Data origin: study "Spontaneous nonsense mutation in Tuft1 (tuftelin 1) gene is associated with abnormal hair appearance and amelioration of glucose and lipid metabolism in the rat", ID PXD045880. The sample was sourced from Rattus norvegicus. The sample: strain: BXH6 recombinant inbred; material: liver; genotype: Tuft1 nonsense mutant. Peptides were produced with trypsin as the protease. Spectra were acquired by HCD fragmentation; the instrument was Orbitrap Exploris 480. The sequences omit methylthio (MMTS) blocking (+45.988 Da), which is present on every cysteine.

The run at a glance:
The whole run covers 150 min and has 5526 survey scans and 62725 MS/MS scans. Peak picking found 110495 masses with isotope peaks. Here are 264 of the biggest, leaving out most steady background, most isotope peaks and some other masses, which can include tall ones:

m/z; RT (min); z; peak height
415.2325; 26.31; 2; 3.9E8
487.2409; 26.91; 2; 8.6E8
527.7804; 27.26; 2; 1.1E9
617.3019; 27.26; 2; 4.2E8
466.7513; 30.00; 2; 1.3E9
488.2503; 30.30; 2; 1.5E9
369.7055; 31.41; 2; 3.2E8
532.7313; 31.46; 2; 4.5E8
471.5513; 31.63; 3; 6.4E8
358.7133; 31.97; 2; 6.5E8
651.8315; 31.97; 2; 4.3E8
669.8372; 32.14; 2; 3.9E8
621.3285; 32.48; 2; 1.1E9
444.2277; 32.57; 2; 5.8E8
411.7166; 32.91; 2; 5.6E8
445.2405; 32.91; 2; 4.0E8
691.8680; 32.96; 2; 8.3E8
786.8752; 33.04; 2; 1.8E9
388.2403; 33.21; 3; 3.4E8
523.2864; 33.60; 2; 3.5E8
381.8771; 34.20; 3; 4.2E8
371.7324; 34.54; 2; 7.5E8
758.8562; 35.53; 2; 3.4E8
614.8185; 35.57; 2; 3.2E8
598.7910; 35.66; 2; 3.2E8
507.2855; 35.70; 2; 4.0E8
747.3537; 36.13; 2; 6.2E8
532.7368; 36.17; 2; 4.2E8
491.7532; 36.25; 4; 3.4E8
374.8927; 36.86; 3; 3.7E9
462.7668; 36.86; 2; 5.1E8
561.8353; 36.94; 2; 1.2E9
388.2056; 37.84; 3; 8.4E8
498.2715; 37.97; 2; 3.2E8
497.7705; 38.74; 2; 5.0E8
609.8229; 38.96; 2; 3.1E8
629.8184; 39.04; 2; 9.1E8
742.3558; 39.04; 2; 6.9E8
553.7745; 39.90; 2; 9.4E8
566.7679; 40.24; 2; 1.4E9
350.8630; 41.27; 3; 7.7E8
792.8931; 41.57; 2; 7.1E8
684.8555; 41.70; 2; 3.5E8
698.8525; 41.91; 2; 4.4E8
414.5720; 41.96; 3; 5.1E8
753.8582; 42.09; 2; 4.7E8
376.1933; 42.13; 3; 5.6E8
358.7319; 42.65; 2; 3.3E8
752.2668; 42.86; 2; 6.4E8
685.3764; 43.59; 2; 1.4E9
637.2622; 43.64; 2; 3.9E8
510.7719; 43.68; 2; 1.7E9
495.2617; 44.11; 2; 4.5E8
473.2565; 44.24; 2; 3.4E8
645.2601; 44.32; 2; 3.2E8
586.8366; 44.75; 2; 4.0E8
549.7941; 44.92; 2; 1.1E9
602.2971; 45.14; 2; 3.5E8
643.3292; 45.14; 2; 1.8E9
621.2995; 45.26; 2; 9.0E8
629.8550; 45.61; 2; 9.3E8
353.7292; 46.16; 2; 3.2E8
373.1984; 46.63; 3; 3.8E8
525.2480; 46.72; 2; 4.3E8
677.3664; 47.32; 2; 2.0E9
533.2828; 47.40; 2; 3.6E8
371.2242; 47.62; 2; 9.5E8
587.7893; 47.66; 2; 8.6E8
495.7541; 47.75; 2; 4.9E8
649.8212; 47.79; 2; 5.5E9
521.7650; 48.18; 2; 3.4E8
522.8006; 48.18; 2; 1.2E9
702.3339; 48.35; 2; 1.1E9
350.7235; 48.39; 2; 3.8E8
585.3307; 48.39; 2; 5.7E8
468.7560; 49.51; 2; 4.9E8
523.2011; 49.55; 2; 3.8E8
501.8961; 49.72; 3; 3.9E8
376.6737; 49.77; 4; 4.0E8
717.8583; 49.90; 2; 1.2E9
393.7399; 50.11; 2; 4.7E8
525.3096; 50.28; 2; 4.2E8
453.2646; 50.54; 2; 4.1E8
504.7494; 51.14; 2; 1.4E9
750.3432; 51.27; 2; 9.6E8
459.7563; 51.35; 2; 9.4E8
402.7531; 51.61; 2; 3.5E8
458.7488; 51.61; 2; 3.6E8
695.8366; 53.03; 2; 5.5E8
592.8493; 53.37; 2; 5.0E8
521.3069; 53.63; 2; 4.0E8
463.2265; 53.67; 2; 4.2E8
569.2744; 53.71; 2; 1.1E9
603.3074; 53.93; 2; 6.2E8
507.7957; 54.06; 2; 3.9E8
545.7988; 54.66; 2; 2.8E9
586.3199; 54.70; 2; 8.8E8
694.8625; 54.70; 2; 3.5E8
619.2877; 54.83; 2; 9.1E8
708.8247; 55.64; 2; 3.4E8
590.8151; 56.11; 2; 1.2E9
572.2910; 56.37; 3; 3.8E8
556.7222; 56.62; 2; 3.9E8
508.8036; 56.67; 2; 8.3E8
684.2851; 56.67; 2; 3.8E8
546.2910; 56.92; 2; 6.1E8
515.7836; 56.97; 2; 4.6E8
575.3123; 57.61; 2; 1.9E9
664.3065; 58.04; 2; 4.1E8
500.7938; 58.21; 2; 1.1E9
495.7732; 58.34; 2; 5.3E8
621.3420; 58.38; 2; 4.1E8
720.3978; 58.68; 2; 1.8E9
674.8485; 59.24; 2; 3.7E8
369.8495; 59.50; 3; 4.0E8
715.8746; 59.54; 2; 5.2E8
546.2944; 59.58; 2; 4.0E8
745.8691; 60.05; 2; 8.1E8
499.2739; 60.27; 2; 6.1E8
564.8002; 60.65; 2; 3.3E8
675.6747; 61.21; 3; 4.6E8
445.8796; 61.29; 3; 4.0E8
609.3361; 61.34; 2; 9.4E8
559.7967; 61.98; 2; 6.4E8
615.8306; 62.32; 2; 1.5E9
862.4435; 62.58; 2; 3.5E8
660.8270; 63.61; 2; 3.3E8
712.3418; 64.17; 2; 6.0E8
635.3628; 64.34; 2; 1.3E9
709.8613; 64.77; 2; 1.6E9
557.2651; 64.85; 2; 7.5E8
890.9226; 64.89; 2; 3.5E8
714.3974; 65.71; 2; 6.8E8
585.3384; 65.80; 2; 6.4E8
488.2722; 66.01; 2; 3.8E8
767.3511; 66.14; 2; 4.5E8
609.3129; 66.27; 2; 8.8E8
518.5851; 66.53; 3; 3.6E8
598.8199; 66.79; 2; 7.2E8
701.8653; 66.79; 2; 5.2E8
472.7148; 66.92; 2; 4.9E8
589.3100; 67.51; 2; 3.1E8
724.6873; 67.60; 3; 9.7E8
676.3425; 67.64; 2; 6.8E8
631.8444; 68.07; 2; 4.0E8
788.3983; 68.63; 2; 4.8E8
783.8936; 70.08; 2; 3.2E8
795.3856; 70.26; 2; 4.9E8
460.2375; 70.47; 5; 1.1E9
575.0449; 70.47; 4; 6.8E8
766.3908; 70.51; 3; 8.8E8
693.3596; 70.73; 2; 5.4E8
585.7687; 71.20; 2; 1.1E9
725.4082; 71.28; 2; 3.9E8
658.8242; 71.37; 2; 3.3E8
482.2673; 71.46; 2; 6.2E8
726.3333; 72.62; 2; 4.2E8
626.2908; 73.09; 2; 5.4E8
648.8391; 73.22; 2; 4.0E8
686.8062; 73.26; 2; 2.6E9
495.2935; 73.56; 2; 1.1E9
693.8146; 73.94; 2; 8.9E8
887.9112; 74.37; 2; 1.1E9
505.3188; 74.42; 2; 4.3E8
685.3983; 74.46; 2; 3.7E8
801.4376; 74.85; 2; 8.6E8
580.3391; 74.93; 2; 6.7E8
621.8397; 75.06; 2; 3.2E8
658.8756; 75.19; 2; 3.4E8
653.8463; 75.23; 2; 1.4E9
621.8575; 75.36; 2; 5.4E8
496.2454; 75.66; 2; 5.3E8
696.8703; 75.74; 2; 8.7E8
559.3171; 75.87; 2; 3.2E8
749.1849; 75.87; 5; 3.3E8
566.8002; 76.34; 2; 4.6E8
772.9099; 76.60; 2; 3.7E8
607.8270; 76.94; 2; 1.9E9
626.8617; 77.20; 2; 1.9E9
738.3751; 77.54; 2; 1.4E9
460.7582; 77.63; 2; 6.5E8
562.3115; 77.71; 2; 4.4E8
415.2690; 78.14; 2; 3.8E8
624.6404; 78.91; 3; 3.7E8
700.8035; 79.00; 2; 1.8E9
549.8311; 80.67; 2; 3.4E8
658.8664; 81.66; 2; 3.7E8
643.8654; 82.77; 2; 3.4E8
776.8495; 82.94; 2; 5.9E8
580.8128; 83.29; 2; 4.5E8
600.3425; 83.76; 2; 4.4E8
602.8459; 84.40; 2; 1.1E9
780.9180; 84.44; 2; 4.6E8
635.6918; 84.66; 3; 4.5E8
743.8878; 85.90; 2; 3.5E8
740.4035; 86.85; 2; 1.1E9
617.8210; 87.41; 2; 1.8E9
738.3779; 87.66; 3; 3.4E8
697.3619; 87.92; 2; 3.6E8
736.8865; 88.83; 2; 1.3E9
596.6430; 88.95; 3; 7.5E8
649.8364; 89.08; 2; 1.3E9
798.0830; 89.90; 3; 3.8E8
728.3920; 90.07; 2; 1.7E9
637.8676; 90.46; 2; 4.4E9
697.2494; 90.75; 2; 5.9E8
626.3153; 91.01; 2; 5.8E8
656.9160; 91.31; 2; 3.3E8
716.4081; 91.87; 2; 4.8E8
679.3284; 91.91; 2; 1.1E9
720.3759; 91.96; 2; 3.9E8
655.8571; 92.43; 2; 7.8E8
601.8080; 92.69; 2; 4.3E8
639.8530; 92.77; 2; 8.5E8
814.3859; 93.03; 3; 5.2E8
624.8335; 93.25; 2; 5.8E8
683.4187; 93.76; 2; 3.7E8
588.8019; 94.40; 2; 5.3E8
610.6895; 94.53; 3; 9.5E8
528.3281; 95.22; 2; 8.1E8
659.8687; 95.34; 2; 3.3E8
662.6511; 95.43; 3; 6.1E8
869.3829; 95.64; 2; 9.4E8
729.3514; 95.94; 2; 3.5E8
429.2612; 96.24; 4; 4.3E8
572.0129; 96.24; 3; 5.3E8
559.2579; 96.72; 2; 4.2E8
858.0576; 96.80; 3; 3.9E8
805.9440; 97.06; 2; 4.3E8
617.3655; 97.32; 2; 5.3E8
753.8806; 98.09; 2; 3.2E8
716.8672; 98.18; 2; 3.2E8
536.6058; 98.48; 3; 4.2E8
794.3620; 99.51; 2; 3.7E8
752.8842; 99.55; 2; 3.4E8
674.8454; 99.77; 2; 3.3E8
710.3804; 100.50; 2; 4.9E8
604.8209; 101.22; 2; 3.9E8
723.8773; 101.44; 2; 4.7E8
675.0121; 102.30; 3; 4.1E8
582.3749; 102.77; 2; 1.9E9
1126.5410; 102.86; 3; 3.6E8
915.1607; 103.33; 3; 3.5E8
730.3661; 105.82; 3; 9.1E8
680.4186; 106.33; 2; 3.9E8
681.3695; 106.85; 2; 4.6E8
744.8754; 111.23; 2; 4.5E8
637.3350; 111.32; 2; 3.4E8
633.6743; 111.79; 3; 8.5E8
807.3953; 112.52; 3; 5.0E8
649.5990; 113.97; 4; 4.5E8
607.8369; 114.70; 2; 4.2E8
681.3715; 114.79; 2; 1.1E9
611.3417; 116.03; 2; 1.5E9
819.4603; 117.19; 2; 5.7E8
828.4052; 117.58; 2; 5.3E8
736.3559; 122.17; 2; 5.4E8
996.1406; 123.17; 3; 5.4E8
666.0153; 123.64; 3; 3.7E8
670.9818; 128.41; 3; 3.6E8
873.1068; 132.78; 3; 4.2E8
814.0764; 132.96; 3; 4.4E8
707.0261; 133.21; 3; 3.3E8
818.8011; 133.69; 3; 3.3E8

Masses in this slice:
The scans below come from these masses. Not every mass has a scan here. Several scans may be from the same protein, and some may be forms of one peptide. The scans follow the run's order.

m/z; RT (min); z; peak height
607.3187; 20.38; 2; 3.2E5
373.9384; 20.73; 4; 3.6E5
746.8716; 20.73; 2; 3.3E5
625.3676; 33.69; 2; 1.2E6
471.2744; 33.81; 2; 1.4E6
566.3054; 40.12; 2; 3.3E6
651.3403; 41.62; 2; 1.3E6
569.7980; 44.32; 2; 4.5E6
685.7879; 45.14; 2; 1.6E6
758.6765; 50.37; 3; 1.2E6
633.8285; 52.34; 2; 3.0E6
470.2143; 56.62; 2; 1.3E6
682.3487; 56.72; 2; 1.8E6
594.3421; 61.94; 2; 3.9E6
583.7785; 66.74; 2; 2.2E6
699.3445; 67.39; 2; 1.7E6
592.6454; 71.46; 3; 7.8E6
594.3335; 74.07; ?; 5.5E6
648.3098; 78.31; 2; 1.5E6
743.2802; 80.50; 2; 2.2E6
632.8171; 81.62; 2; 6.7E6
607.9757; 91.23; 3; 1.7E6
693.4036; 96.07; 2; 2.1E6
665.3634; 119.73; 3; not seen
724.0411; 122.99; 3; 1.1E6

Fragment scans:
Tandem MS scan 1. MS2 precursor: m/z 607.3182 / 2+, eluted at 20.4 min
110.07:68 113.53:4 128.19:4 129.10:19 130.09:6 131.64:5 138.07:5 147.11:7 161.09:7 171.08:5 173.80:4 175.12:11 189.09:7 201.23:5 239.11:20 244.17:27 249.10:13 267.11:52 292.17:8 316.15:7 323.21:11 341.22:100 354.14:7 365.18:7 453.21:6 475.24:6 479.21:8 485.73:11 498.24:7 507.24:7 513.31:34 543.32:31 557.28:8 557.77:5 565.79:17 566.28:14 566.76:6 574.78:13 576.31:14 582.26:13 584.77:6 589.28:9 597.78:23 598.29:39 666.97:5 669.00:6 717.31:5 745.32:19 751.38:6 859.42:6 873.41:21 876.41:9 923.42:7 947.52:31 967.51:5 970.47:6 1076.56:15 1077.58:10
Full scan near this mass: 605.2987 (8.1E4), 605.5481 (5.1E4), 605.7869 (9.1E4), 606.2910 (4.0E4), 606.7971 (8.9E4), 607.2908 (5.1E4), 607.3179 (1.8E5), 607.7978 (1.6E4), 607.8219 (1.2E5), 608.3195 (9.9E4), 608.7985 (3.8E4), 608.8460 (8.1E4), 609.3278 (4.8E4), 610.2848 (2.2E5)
Annotation:
147.11,y1
244.17,y2
341.22,y3
947.52,y8
1076.56,y9
267.11,b2
354.14,b3
453.21,b4
582.26,b5
745.32,b6
873.41,b7
970.47,b8
485.73,b8 2+
129.10,y1-H2O
130.09,y1-NH3
323.21,y3-H2O
249.10,b2-H2O
239.11,a2
717.31,a6
292.17,internal YK
316.15,internal ESV
479.21,internal SVEY
110.07,imm H
Peptide matches:
  HESVEYKPPK, near certain
Source protein: Ubiquitin carboxyl-terminal hydrolase 15 (Usp15, Q9R085)

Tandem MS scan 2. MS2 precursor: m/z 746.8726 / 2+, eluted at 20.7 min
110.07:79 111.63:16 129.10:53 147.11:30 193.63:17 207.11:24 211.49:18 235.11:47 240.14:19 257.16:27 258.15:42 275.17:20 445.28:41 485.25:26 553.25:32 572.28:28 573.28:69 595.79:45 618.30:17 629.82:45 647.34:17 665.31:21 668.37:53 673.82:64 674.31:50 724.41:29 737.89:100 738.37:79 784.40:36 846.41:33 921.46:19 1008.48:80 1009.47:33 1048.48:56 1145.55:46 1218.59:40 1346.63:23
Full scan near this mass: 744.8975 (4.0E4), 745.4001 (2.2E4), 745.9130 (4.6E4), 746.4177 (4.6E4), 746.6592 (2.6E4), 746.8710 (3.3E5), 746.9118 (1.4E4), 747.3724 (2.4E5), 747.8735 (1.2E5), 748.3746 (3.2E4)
Annotation:
147.11,y1
275.17,y2
445.28,y4
647.34,y6
784.40,y7
921.46,y8
1008.48,y9
1145.55,y10
573.28,y10 2+
629.82,y11 2+
235.11,b2
485.25,b4
572.28,b5
846.41,b7
1048.48,b9
553.25,b10 2+
1218.59,b11
1346.63,b12
673.82,b12 2+
129.10,y1-H2O
257.16,y2-H2O
258.15,y2-NH3
665.31,b12-NH3 2+
207.11,a2
738.37,precursor-NH3 2+
110.07,imm H
Peptide matches:
  SFIHSHHSDGLQK, near certain
Source protein: Ring finger protein 213 (Rnf213, A0A8I6AKP6)

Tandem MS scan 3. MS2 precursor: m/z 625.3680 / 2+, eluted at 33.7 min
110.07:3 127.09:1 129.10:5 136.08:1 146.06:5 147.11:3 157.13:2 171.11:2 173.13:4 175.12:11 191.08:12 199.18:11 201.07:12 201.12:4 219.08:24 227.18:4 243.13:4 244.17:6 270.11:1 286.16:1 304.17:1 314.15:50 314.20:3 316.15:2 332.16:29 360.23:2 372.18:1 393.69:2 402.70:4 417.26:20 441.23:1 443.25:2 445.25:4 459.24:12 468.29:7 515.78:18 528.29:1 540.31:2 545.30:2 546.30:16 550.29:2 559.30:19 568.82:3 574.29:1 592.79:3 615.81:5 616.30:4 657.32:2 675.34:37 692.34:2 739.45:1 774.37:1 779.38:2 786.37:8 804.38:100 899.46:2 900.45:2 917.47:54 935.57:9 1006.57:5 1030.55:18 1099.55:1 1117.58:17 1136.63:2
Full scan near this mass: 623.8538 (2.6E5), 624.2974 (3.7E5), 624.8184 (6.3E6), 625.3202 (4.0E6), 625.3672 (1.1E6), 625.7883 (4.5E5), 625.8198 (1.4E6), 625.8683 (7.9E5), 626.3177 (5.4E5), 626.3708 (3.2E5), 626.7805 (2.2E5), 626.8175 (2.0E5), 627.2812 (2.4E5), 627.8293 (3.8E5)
Annotation:
147.11,y1
244.17,y2
739.45,y6
935.57,y8
468.29,y8 2+
540.31,y10 2+
1136.63,y11
568.82,y11 2+
171.11,b2
1006.57,b10
129.10,y1-H2O
Peptide matches:
  LGGSPVERPLPK, very likely
Source protein: Ring finger protein 213 (Rnf213, A0A8I6AKP6)

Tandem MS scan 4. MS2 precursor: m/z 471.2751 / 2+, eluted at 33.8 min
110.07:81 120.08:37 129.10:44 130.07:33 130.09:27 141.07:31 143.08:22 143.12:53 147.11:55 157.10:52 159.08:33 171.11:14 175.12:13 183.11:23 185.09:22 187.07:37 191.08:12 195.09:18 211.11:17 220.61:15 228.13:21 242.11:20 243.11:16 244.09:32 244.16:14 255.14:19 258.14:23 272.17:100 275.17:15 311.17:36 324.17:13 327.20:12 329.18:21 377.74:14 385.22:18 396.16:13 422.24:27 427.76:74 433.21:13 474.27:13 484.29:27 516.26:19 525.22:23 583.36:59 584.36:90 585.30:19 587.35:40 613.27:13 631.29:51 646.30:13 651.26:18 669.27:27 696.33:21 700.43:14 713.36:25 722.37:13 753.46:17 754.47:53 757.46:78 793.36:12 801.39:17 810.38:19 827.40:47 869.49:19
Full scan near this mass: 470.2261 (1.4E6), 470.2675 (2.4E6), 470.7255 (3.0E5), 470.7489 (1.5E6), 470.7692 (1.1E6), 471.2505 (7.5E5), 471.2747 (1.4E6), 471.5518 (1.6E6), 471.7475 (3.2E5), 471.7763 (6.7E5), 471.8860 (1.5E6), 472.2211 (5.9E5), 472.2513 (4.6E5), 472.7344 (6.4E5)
Annotation:
147.11,y1
474.27,y4
587.35,y5
700.43,y6
757.46,y7
427.76,y8 2+
185.09,b2
242.11,b3
129.10,y1-H2O
130.09,y1-NH3
329.18,y3-NH3
157.10,a2
Peptide matches:
  SPGLLQQAK, near certain
Source protein: Ring finger protein 213 (Rnf213, A0A8I6AKP6)
Apparently also in the isolation window: LNQYFQK, 2+, precursor 470.75. Ions: b2 228.13, y2 275.17, y3 422.24, y4 585.30, y5 713.36, y6 827.40

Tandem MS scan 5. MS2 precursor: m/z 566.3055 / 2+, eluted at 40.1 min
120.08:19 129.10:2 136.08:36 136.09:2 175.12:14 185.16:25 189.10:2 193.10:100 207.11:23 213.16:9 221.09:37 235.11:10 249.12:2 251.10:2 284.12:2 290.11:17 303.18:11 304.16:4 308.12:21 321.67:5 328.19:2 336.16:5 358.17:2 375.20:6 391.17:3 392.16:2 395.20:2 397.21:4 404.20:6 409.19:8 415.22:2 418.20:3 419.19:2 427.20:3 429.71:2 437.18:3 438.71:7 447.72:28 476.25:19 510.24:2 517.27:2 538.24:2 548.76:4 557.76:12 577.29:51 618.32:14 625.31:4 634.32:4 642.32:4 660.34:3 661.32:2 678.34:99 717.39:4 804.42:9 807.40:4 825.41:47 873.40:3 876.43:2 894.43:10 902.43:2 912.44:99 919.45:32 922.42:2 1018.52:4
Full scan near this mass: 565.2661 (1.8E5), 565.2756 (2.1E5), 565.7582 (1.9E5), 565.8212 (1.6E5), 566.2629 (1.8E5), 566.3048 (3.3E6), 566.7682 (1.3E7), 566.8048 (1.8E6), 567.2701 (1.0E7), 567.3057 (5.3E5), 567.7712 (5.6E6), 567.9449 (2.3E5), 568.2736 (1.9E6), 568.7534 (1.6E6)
Annotation:
175.12,y1
303.18,y2
418.20,y3
517.27,y4
618.32,y5
717.39,y6
804.42,y7
919.45,y8
1018.52,y9
213.16,b2
328.19,b3
415.22,b4
902.43,y8-NH3
397.21,b4-H2O
185.16,a2
Peptide matches:
  LVDSVTVDQR, near certain
Source protein: Ring finger protein 213 (Rnf213, A0A8I6AKP6)

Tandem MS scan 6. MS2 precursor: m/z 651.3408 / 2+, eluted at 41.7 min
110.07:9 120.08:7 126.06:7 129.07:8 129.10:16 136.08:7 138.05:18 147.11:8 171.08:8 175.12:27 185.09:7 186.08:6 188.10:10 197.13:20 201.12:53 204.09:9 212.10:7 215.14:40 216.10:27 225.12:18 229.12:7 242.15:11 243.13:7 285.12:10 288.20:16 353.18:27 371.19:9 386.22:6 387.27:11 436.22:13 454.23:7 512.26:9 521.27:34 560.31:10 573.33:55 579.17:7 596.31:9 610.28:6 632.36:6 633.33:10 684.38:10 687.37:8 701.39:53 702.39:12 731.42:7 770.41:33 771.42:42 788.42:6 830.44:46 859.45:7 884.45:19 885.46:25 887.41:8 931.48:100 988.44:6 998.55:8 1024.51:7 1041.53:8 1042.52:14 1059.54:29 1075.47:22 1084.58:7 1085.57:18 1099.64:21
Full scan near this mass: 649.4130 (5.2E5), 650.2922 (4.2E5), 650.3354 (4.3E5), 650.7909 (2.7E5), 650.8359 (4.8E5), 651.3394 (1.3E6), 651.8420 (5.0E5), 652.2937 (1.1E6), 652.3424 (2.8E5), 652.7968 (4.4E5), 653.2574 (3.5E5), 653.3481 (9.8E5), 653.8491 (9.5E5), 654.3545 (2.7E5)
Annotation:
175.12,y1
288.20,y2
387.27,y3
573.33,y5
701.39,y6
830.44,y7
931.48,y8
1059.54,y9
243.13,b2
371.19,b3
684.38,y6-NH3
1041.53,y9-H2O
1042.52,y9-NH3
521.27,y9-H2O 2+
225.12,b2-H2O
353.18,b3-H2O
454.23,b4-H2O
215.14,a2
201.12,internal EV-CO
229.12,internal EV
242.15,internal LQ
Peptide matches:
  ELQTEQGEVLR, near certain
Source protein: Ring finger protein 213 (Rnf213, A0A8I6AKP6)

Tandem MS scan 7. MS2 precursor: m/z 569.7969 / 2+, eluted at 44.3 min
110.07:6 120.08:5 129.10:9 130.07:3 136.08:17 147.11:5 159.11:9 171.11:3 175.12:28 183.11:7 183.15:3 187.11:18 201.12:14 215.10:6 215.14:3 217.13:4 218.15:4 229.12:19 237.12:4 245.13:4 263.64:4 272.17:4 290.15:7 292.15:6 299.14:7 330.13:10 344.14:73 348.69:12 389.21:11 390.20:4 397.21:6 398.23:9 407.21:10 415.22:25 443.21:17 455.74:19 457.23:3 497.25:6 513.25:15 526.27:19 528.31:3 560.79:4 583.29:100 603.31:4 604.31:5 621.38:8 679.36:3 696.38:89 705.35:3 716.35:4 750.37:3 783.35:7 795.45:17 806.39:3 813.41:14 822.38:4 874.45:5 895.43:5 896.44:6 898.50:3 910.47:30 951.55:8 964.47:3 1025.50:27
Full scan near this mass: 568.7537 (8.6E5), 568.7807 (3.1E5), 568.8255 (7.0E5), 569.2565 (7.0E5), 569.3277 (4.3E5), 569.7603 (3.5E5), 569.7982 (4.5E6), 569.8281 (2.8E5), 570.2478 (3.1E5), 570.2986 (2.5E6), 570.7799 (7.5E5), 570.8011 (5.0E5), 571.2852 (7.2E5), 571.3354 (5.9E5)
Annotation:
175.12,y1
290.15,y2
389.21,y3
526.27,y4
583.29,y5
292.15,y5 2+
696.38,y6
348.69,y6 2+
795.45,y7
398.23,y7 2+
910.47,y8
455.74,y8 2+
1025.50,y9
513.25,y9 2+
229.12,b2
344.14,b3
443.21,b4
964.47,b9
679.36,y6-NH3
201.12,a2
415.22,a4
560.79,precursor-H2O 2+
171.11,internal LG
187.11,internal DV-CO
215.10,internal DV
330.13,internal DDV
110.07,imm H
Peptide matches:
  LDDVLGHVDR, near certain
Source protein: O-phosphoseryl-tRNA(Sec) selenium transferase (Sepsecs, A6IJH3)

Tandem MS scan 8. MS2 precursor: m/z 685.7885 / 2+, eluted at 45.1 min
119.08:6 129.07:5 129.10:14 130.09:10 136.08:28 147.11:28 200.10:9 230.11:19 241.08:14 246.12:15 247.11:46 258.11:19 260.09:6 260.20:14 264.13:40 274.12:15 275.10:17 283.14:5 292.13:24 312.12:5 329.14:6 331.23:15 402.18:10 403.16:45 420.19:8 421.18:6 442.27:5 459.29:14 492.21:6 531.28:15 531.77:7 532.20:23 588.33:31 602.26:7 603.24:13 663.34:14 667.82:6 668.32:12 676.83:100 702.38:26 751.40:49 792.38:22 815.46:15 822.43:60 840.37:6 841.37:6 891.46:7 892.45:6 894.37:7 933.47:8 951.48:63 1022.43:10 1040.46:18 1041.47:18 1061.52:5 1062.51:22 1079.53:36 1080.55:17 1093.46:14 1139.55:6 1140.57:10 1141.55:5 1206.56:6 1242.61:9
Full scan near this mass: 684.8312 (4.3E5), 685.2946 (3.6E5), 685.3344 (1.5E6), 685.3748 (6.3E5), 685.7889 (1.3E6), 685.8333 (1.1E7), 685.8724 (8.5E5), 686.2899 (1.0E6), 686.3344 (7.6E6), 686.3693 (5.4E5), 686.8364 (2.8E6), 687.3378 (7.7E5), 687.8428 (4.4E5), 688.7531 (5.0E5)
Annotation:
663.34,y7
792.38,y8
891.46,y9
1040.46,y10
260.09,b3
1022.43,y10-H2O
1041.47,y10 M+1
Peptide matches:
  DGSACVEGSGSSLR, very likely
Source protein: Ring finger protein 213 (Rnf213, A0A8I6AKP6)
Apparently also in the isolation window: QYQEAYEQALK, 2+, precursor 685.83. Ions: y1 147.11, y2 260.20, b2 292.13, y3 331.23, b3 420.19, y4 459.29, y5 588.33, y6 751.40, y7 822.43, y8 951.48, y10 1242.61

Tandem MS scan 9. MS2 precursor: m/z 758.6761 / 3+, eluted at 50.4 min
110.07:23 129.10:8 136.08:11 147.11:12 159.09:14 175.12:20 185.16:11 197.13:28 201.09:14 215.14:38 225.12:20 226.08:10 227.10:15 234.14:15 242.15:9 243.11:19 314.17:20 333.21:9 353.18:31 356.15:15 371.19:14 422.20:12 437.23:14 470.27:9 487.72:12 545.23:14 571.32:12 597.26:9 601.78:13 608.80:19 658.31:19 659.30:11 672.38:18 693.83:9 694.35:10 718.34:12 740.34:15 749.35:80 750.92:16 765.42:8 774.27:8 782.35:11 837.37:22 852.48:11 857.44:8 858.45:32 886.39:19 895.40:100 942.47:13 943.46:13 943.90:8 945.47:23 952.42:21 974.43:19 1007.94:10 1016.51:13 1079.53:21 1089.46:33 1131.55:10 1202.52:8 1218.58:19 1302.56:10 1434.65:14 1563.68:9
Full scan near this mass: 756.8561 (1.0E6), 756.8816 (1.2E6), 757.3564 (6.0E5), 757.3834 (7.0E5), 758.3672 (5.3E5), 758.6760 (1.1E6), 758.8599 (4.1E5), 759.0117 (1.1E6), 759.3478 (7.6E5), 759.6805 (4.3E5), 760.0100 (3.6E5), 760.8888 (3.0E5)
Annotation:
147.11,y1
234.14,y2
333.21,y3
470.27,y4
571.32,y5
672.38,y6
858.45,y7
945.47,y8
1016.51,y9
1131.55,y10
1218.58,y11
1434.65,y13
1563.68,y14
782.35,y14 2+
895.40,y16 2+
952.42,y17 2+
371.19,b3
129.10,y1-H2O
886.39,y16-H2O 2+
943.90,y17-NH3 2+
1007.94,y18-NH3 2+
225.12,b2-H2O
353.18,b3-H2O
215.14,a2
227.10,internal PE
242.15,internal LQ
243.11,internal QN
356.15,internal PEE
110.07,imm H
159.09,imm W
Peptide matches:
  ELQNPEESESDASWTTHVSK, near certain
Source protein: Ring finger protein 213 (Rnf213, A0A8I6AKP6)
Apparently also in the isolation window: EALIDHGEEFAER, 2+, precursor 758.36. Ions: y1 175.12, b2 201.09, b3 314.17, y7 837.37, y8 974.43, y9 1089.46

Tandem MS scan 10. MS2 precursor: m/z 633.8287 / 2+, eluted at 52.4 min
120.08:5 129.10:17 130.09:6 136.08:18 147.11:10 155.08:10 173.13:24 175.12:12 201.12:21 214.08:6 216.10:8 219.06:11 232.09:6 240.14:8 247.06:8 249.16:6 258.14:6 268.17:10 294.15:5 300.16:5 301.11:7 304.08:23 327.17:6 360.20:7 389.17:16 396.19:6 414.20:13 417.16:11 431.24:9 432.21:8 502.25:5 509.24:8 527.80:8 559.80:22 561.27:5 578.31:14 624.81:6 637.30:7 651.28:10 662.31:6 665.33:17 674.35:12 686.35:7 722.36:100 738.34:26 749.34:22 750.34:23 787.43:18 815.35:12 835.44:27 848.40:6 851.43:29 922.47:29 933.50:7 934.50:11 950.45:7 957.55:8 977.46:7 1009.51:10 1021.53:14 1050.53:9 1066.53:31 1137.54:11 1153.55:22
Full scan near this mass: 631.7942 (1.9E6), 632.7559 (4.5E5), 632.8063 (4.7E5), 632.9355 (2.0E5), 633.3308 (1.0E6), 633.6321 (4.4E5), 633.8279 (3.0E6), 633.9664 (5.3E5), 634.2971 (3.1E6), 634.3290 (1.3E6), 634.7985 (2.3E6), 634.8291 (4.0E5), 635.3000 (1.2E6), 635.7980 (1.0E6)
Annotation:
175.12,y1
360.20,y3
431.24,y4
578.31,y5
665.33,y6
722.36,y7
835.44,y8
922.47,y9
1009.51,y10
1066.53,y11
1153.55,y12
201.12,b2
258.14,b3
432.21,b5
240.14,b3-H2O
327.17,b4-H2O
414.20,b5-H2O
173.13,a2
624.81,precursor-H2O 2+
214.08,internal SGS-H2O
232.09,internal SGS
120.08,imm F
Peptide matches:
  LSGSSLGSFAANR, near certain
Source protein: Ring finger protein 213 (Rnf213, A0A8I6AKP6)

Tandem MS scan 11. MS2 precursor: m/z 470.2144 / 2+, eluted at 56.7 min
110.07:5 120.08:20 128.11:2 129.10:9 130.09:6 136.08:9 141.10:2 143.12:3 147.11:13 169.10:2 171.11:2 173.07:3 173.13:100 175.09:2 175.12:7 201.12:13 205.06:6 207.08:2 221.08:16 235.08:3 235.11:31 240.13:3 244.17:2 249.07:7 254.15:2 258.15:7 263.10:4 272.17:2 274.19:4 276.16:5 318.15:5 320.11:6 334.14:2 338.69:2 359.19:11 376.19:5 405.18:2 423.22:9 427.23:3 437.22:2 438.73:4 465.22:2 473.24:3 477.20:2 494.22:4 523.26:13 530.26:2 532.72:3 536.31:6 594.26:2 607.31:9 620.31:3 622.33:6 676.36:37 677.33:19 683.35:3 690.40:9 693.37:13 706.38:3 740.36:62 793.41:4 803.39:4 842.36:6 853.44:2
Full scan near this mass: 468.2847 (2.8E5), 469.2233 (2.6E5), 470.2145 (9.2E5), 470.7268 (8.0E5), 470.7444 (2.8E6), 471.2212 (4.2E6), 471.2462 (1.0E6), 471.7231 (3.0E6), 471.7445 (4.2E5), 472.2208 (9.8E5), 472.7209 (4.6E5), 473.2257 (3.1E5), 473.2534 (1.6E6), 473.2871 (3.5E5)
Annotation:
147.11,y1
359.19,y3
473.24,y4
620.31,y5
677.33,y6
263.10,b2
129.10,y1-H2O
130.09,y1-NH3
235.11,a2
120.08,imm F
Peptide matches:
  DFGFNPDK, near certain
Source protein: Ring finger protein 213 (Rnf213, A0A8I6AKP6)

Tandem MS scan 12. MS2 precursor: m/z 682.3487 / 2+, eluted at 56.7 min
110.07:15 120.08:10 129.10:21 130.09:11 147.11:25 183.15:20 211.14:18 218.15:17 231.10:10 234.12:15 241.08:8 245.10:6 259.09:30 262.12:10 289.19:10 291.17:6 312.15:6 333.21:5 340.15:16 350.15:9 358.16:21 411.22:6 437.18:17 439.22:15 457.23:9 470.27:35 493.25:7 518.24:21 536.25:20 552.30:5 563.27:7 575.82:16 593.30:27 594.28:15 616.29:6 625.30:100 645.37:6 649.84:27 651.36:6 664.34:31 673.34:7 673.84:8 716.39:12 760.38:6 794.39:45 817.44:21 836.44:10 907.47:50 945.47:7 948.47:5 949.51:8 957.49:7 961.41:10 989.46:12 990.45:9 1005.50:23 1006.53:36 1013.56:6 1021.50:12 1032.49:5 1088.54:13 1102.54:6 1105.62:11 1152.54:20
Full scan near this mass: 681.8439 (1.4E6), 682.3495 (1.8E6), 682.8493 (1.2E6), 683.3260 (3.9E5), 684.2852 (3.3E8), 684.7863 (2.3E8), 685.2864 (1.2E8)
Annotation:
147.11,y1
291.17,y3
794.39,y8
907.47,y9
1006.53,y10
1105.62,y11
259.09,b2
358.16,b3
457.23,b4
129.10,y1-H2O
130.09,y1-NH3
241.08,b2-H2O
340.15,b3-H2O
439.22,b4-H2O
552.30,b5-H2O
231.10,a2
673.84,precursor-NH3 2+
Peptide matches:
  EEVVLLSSTDSGK, near certain
Source protein: Ring finger protein 213 (Rnf213, A0A8I6AKP6)

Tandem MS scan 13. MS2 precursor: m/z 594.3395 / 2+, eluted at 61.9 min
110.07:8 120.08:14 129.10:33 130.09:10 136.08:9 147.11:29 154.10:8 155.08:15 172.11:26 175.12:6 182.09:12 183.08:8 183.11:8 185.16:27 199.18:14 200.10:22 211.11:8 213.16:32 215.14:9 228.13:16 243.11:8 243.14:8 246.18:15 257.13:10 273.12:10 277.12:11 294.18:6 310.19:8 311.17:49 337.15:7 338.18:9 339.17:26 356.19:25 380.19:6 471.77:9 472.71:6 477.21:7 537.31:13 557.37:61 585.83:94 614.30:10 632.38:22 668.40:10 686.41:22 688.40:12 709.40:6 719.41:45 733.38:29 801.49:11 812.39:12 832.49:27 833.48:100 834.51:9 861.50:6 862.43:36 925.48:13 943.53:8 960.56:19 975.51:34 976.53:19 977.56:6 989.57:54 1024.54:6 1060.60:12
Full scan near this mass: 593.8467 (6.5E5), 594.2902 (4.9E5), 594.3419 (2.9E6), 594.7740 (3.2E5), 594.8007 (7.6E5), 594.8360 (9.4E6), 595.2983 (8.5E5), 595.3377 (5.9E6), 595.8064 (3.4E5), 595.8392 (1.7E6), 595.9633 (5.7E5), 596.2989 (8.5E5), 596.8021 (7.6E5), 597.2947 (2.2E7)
Annotation:
147.11,y1
632.38,y5
719.41,y6
832.49,y7
960.56,y8
228.13,b2
356.19,b3
129.10,y1-H2O
130.09,y1-NH3
943.53,y8-NH3
471.77,y8-H2O 2+
211.11,b2-NH3
338.18,b3-H2O
339.17,b3-NH3
1024.54,b9-NH3
585.83,precursor-NH3 2+
120.08,imm F
Peptide matches:
  LNQISPQFIK, very likely
Source protein: Ring finger protein 213 (Rnf213, A0A8I6AKP6)
Apparently also in the isolation window: QAGVFEPTIVK, 2+, precursor 594.84. Ions: b2 200.10, y2 246.18, b3 257.13, y5 557.37, y6 686.41, y7 833.48, y9 989.57, y10 1060.60

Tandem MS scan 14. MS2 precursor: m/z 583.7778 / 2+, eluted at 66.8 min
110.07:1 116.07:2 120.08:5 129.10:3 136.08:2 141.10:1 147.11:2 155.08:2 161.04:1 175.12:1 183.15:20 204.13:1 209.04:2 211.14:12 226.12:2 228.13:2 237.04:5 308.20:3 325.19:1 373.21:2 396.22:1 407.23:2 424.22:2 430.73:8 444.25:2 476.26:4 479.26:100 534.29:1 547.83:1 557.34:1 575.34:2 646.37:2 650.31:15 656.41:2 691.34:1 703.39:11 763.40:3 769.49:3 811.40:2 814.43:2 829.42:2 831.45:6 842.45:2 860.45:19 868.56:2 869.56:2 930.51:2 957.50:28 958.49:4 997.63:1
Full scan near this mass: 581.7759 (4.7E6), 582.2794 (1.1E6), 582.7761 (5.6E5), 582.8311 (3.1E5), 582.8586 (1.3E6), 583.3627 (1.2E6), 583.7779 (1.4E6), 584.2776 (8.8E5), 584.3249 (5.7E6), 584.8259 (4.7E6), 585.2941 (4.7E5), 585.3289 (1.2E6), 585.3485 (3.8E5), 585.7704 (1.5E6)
Annotation:
175.12,y1
476.26,y4
575.34,y5
646.37,y6
703.39,y7
831.45,y8
237.04,b2
209.04,a2
Peptide matches:
  SCVQGAVGMLR, very likely
Source protein: Ring finger protein 213 (Rnf213, A0A8I6AKP6)
Apparently also in the isolation window: APQVLVLAPTR, 2+, precursor 582.86. Ions: b4 396.22, y4 444.25, y5 557.34, y6 656.41, y7 769.49, y8 868.56

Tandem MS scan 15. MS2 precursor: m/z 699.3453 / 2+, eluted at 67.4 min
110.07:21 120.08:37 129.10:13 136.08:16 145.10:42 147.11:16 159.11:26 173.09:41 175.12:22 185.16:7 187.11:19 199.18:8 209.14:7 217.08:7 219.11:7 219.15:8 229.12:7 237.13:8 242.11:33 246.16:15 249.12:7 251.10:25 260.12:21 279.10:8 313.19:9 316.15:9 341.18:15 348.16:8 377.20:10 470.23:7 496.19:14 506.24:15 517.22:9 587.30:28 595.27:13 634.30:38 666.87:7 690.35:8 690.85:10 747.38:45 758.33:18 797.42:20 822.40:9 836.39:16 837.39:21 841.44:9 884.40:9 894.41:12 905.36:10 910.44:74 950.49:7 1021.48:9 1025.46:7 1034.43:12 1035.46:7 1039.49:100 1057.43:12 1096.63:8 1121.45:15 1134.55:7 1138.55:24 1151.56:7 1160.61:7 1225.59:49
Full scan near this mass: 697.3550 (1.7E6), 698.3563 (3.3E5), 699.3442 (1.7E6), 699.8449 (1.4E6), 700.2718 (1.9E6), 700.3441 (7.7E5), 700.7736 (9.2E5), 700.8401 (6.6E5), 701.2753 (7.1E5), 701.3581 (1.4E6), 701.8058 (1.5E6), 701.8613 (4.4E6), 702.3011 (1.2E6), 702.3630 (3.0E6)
Annotation:
175.12,y1
246.16,y2
377.20,y3
506.24,y4
634.30,y5
747.38,y6
910.44,y7
1039.49,y8
1138.55,y9
1225.59,y10
173.09,b2
260.12,b3
1021.48,b9
242.11,b3-H2O
341.18,b4-H2O
470.23,b5-H2O
145.10,a2
159.11,internal SV-CO
187.11,internal SV
229.12,internal VE
316.15,internal SVE
136.08,imm Y
Peptide matches:
  TASVEYLQEMAR, near certain
Source protein: Ring finger protein 213 (Rnf213, A0A8I6AKP6)
Apparently also in the isolation window: DYSEM[Oxidation]YVTCAR, 2+, precursor 700.27. Ions: b2 279.10, y5 595.27, y6 758.33, y7 905.36, y9 1121.45

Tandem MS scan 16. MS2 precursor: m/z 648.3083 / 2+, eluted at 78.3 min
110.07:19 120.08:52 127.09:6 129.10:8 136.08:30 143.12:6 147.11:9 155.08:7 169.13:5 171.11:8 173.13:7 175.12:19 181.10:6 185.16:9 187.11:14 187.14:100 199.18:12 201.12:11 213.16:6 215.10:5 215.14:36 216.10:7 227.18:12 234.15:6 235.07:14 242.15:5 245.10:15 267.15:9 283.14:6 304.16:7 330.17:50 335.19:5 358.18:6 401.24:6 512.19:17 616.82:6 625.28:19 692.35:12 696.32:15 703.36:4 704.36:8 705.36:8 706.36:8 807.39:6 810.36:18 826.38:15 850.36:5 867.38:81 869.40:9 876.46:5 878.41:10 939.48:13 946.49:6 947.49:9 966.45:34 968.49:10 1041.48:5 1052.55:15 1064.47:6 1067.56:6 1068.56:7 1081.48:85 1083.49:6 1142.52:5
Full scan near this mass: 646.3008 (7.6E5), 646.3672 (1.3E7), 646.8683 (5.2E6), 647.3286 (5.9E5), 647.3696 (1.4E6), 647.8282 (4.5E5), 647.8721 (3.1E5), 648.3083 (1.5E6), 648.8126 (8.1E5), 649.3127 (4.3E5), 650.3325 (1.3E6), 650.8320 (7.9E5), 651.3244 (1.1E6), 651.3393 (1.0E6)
Annotation:
175.12,y1
512.19,y4
625.28,y5
696.32,y6
810.36,y7
867.38,y8
966.45,y9
1081.48,y10
215.14,b2
330.17,b3
187.14,a2
173.13,internal LS-CO
201.12,internal LS
215.10,internal DV
Peptide matches:
  TLDVGNALSTCR, near certain
Source protein: Ring finger protein 213 (Rnf213, A0A8I6AKP6)

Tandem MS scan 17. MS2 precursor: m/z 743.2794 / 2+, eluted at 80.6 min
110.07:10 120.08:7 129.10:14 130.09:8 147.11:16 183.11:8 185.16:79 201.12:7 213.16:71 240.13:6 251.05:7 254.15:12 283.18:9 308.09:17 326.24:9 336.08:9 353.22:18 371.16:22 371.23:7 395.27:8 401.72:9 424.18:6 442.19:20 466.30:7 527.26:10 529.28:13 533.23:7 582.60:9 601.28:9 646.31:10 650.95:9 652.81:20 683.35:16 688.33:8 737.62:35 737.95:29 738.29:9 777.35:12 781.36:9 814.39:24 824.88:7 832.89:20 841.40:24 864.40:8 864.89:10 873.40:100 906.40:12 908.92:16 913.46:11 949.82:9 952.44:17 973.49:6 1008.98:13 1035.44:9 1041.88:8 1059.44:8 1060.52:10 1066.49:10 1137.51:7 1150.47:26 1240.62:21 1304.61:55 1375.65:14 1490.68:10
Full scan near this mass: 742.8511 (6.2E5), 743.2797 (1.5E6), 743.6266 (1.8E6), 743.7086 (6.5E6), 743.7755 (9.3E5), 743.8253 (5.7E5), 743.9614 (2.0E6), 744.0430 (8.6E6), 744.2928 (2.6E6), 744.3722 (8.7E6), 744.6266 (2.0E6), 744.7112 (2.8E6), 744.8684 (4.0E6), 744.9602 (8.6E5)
Annotation:
533.23,y5
646.31,y6
777.35,y7
906.40,y8
1035.44,y9
1150.47,y10
336.08,b2
308.09,a2
Peptide matches:
  CWDEEMLDDAGR, very likely
Source protein: Aldehyde oxidase 3 (Aox3, Q5QE80)

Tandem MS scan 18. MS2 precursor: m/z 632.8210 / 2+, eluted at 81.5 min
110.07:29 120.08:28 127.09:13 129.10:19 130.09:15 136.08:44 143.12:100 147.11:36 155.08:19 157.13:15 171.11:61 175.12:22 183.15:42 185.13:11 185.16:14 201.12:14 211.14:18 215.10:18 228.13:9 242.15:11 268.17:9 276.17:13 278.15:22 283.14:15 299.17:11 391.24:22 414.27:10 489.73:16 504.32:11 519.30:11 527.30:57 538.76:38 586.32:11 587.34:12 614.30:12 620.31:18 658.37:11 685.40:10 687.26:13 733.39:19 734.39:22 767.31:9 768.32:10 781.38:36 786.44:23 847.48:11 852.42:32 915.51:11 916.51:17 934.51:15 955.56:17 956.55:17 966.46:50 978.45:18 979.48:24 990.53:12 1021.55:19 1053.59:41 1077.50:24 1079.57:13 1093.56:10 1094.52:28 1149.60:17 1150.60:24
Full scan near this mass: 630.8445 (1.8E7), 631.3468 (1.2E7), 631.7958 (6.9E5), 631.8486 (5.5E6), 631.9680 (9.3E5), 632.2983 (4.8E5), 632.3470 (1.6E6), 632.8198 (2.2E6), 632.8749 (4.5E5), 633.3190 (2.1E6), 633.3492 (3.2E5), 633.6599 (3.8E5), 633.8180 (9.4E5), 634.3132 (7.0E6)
Annotation:
147.11,y1
278.15,y2
391.24,y3
504.32,y4
781.38,y6
852.42,y7
966.46,y8
1094.52,y9
171.11,b2
299.17,b3
129.10,y1-H2O
130.09,y1-NH3
1077.50,y9-NH3
143.12,a2
Peptide matches:
  AVQNACQILMK, very likely
Source protein: Aldehyde oxidase 3 (Aox3, Q5QE80)

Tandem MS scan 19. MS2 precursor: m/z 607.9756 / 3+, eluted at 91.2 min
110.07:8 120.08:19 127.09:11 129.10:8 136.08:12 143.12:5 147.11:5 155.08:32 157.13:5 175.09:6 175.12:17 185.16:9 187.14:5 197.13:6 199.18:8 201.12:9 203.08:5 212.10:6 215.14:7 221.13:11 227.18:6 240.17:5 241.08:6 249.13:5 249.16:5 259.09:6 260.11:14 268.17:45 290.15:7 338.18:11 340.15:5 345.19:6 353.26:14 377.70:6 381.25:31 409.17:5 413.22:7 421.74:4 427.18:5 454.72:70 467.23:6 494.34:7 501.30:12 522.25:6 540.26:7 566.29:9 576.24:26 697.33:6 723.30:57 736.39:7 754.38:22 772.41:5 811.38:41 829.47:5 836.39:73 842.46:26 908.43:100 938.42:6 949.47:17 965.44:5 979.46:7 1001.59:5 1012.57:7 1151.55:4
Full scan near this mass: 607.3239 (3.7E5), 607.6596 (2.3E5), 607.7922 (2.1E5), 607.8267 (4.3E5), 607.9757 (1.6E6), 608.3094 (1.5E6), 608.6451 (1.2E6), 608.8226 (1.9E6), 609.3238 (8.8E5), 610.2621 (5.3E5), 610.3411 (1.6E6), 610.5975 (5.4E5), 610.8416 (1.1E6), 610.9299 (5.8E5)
Annotation:
175.12,y1
338.18,y2
467.23,y3
566.29,y4
697.33,y5
811.38,y7
908.43,y8
454.72,y8 2+
979.46,y9
1151.55,y11
259.09,b2
772.41,b7
241.08,b2-H2O
340.15,b3-H2O
427.18,b4-H2O
540.26,b5-H2O
212.10,internal PGG
136.08,imm Y
Peptide matches:
  EEVSLLTAAPGGMVEYR, near certain
Source protein: Aldehyde oxidase 3 (Aox3, Q5QE80)

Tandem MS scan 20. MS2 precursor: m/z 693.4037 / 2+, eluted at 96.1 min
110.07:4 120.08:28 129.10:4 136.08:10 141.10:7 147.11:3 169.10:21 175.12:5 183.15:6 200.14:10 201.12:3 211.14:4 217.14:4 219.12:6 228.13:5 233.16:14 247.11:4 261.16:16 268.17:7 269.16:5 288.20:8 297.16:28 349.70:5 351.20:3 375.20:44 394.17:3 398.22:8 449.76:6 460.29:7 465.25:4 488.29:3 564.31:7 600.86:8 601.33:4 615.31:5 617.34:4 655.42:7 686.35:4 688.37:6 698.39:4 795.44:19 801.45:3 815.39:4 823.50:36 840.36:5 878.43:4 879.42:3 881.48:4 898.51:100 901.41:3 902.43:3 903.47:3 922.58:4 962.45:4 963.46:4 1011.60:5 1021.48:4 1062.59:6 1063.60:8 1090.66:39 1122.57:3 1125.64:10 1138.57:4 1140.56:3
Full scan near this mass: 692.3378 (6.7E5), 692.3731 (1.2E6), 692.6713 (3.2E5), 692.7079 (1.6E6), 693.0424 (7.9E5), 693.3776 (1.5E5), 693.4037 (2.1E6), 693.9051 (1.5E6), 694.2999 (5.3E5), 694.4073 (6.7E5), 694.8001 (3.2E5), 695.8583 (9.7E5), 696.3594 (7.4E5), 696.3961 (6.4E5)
Annotation:
175.12,y1
617.34,y5
688.37,y6
801.45,y7
898.51,y8
449.76,y8 2+
1011.60,y9
1125.64,y10
261.16,b2
375.20,b3
488.29,b4
881.48,y8-NH3
233.16,a2
460.29,a4
183.15,internal IP-CO
200.14,internal LN-CO
211.14,internal IP
228.13,internal LN
120.08,imm F
Peptide matches:
  FLNIPLALNNTR, very likely
Source protein: Ring finger protein 213 (Rnf213, A0A8I6AKP6)
Apparently also in the isolation window: AEDNADTLALVFEAPNQEK, 3+, precursor 692.34. Ions: y1 147.11, y5 615.31, y6 686.35, y7 815.39, y8 962.45

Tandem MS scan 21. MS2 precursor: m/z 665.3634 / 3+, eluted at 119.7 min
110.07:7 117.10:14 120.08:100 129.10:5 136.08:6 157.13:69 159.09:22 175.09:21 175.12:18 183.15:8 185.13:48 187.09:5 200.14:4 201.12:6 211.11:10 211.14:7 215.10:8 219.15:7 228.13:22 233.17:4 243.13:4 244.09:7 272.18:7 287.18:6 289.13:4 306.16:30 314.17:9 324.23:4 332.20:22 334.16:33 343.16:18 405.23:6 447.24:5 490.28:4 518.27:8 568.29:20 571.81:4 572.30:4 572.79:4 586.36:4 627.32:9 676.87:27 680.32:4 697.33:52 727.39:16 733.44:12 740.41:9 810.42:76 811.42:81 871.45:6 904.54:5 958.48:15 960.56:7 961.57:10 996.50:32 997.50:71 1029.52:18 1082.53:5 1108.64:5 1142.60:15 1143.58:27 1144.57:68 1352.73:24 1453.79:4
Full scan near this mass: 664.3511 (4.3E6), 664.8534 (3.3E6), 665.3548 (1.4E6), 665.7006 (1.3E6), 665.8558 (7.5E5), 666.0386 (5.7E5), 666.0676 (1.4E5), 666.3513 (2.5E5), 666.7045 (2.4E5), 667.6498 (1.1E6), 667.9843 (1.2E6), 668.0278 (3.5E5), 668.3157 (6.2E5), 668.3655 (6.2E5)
Annotation:
175.12,y1
627.32,y5
314.17,y5 2+
740.41,y6
871.45,y7
958.48,y8
1029.52,y9
1142.60,y10
571.81,y10 2+
1352.73,y12
676.87,y12 2+
1453.79,y13
727.39,y13 2+
228.13,b2
343.16,b3
211.11,b2-NH3
200.14,a2
110.07,imm H
Peptide matches:
  VQDVVTPILASMISHIDR, near certain
Source protein: Ring finger protein 213 (Rnf213, A0A8I6AKP6)
Apparently also in the isolation window: AIFWIEYVMR, 2+, precursor 664.35. Ions: b2 185.13, y2 306.16, b3 332.20, y3 405.23, b4 518.27, y4 568.29, y5 697.33, y6 810.42, y7 996.50

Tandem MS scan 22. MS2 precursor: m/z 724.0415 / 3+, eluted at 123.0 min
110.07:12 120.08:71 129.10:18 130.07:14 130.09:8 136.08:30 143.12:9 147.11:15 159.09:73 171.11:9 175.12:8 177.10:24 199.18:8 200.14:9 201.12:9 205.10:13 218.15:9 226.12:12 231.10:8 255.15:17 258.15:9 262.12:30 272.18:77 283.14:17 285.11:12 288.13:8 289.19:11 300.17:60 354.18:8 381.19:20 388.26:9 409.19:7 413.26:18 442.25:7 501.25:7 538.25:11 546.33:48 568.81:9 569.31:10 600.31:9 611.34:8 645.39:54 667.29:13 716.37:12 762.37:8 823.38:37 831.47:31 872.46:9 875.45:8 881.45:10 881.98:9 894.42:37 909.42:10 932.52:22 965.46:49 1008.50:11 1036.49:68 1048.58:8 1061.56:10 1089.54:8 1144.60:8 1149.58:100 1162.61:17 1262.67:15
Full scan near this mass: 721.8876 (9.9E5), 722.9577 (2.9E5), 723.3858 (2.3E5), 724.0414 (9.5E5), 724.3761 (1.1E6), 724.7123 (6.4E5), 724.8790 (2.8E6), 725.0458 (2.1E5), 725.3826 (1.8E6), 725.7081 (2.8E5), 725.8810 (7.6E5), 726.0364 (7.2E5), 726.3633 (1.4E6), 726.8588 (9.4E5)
Annotation:
147.11,y1
218.15,y2
289.19,y3
388.26,y4
546.33,y6
645.39,y7
831.47,y8
932.52,y9
1061.56,y10
1162.61,y11
881.45,y17 2+
205.10,b2
262.12,b3
409.19,b4
909.42,b9
1008.50,b10
129.10,y1-H2O
130.09,y1-NH3
201.12,y2-NH3
1144.60,y11-H2O
872.46,y17-H2O 2+
177.10,a2
381.19,a4
283.14,internal PQG
354.18,internal PQGA
501.25,internal PQGAF
600.31,internal PQGAFV
120.08,imm F
159.09,imm W
Peptide matches:
  GFGFPQGAFVTETWVSAVAAK, near certain
Source protein: a variant or close relative of Aldehyde oxidase 3 (Aox3, Q5QE80)
Apparently also in the isolation window: WLLAAAGVEFDEK, 2+, precursor 724.88. Ions: b2 300.17, b3 413.26, y4 538.25, y5 667.29, y7 823.38, y8 894.42, y9 965.46, y10 1036.49, y11 1149.58, y12 1262.67

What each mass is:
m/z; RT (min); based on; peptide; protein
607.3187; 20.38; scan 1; HESVEYKPPK; Usp15
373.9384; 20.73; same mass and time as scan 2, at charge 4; SFIHSHHSDGLQK; Rnf213
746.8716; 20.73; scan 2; SFIHSHHSDGLQK; Rnf213
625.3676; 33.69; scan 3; LGGSPVERPLPK; Rnf213
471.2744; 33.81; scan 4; SPGLLQQAK; Rnf213
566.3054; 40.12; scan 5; LVDSVTVDQR; Rnf213
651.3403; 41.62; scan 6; ELQTEQGEVLR; Rnf213
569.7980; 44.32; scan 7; LDDVLGHVDR; Sepsecs
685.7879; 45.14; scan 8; DGSACVEGSGSSLR; Rnf213
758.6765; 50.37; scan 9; ELQNPEESESDASWTTHVSK; Rnf213
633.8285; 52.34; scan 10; LSGSSLGSFAANR; Rnf213
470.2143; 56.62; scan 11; DFGFNPDK; Rnf213
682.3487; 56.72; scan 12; EEVVLLSSTDSGK; Rnf213
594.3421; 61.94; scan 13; LNQISPQFIK; Rnf213
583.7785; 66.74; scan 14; SCVQGAVGMLR; Rnf213
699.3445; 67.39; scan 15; TASVEYLQEMAR; Rnf213
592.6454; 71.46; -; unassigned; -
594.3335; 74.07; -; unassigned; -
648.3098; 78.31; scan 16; TLDVGNALSTCR; Rnf213
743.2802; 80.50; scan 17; CWDEEMLDDAGR; Aox3
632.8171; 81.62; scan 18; AVQNACQILMK; Aox3
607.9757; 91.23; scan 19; EEVSLLTAAPGGMVEYR; Aox3
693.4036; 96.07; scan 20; FLNIPLALNNTR; Rnf213
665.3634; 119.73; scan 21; VQDVVTPILASMISHIDR; Rnf213
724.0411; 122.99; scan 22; GFGFPQGAFVTETWVSAVAAK; a variant or close relative of Aox3

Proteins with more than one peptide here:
- Scans 2, 3, 4, 5, 6, 8, 9, 10, 11, 12, 13, 14, 15, 16, 20 and 21: 16 peptides of Ring finger protein 213 (Rnf213, A0A8I6AKP6). These scans cover residues 58-81, 95-114, 182-195, 368-375, 484-492, 1366-1375, 1784-1795, 2572-2581, 3239-3251, 3497-3507, 3588-3605, 3634-3645, 4179-4190, 4306-4317 and 4764-4776 of its 5158 residues.
- Scans 17, 18, 19 and 22: 4 peptides of Aldehyde oxidase 3 (Aox3, Q5QE80) or of its close relatives.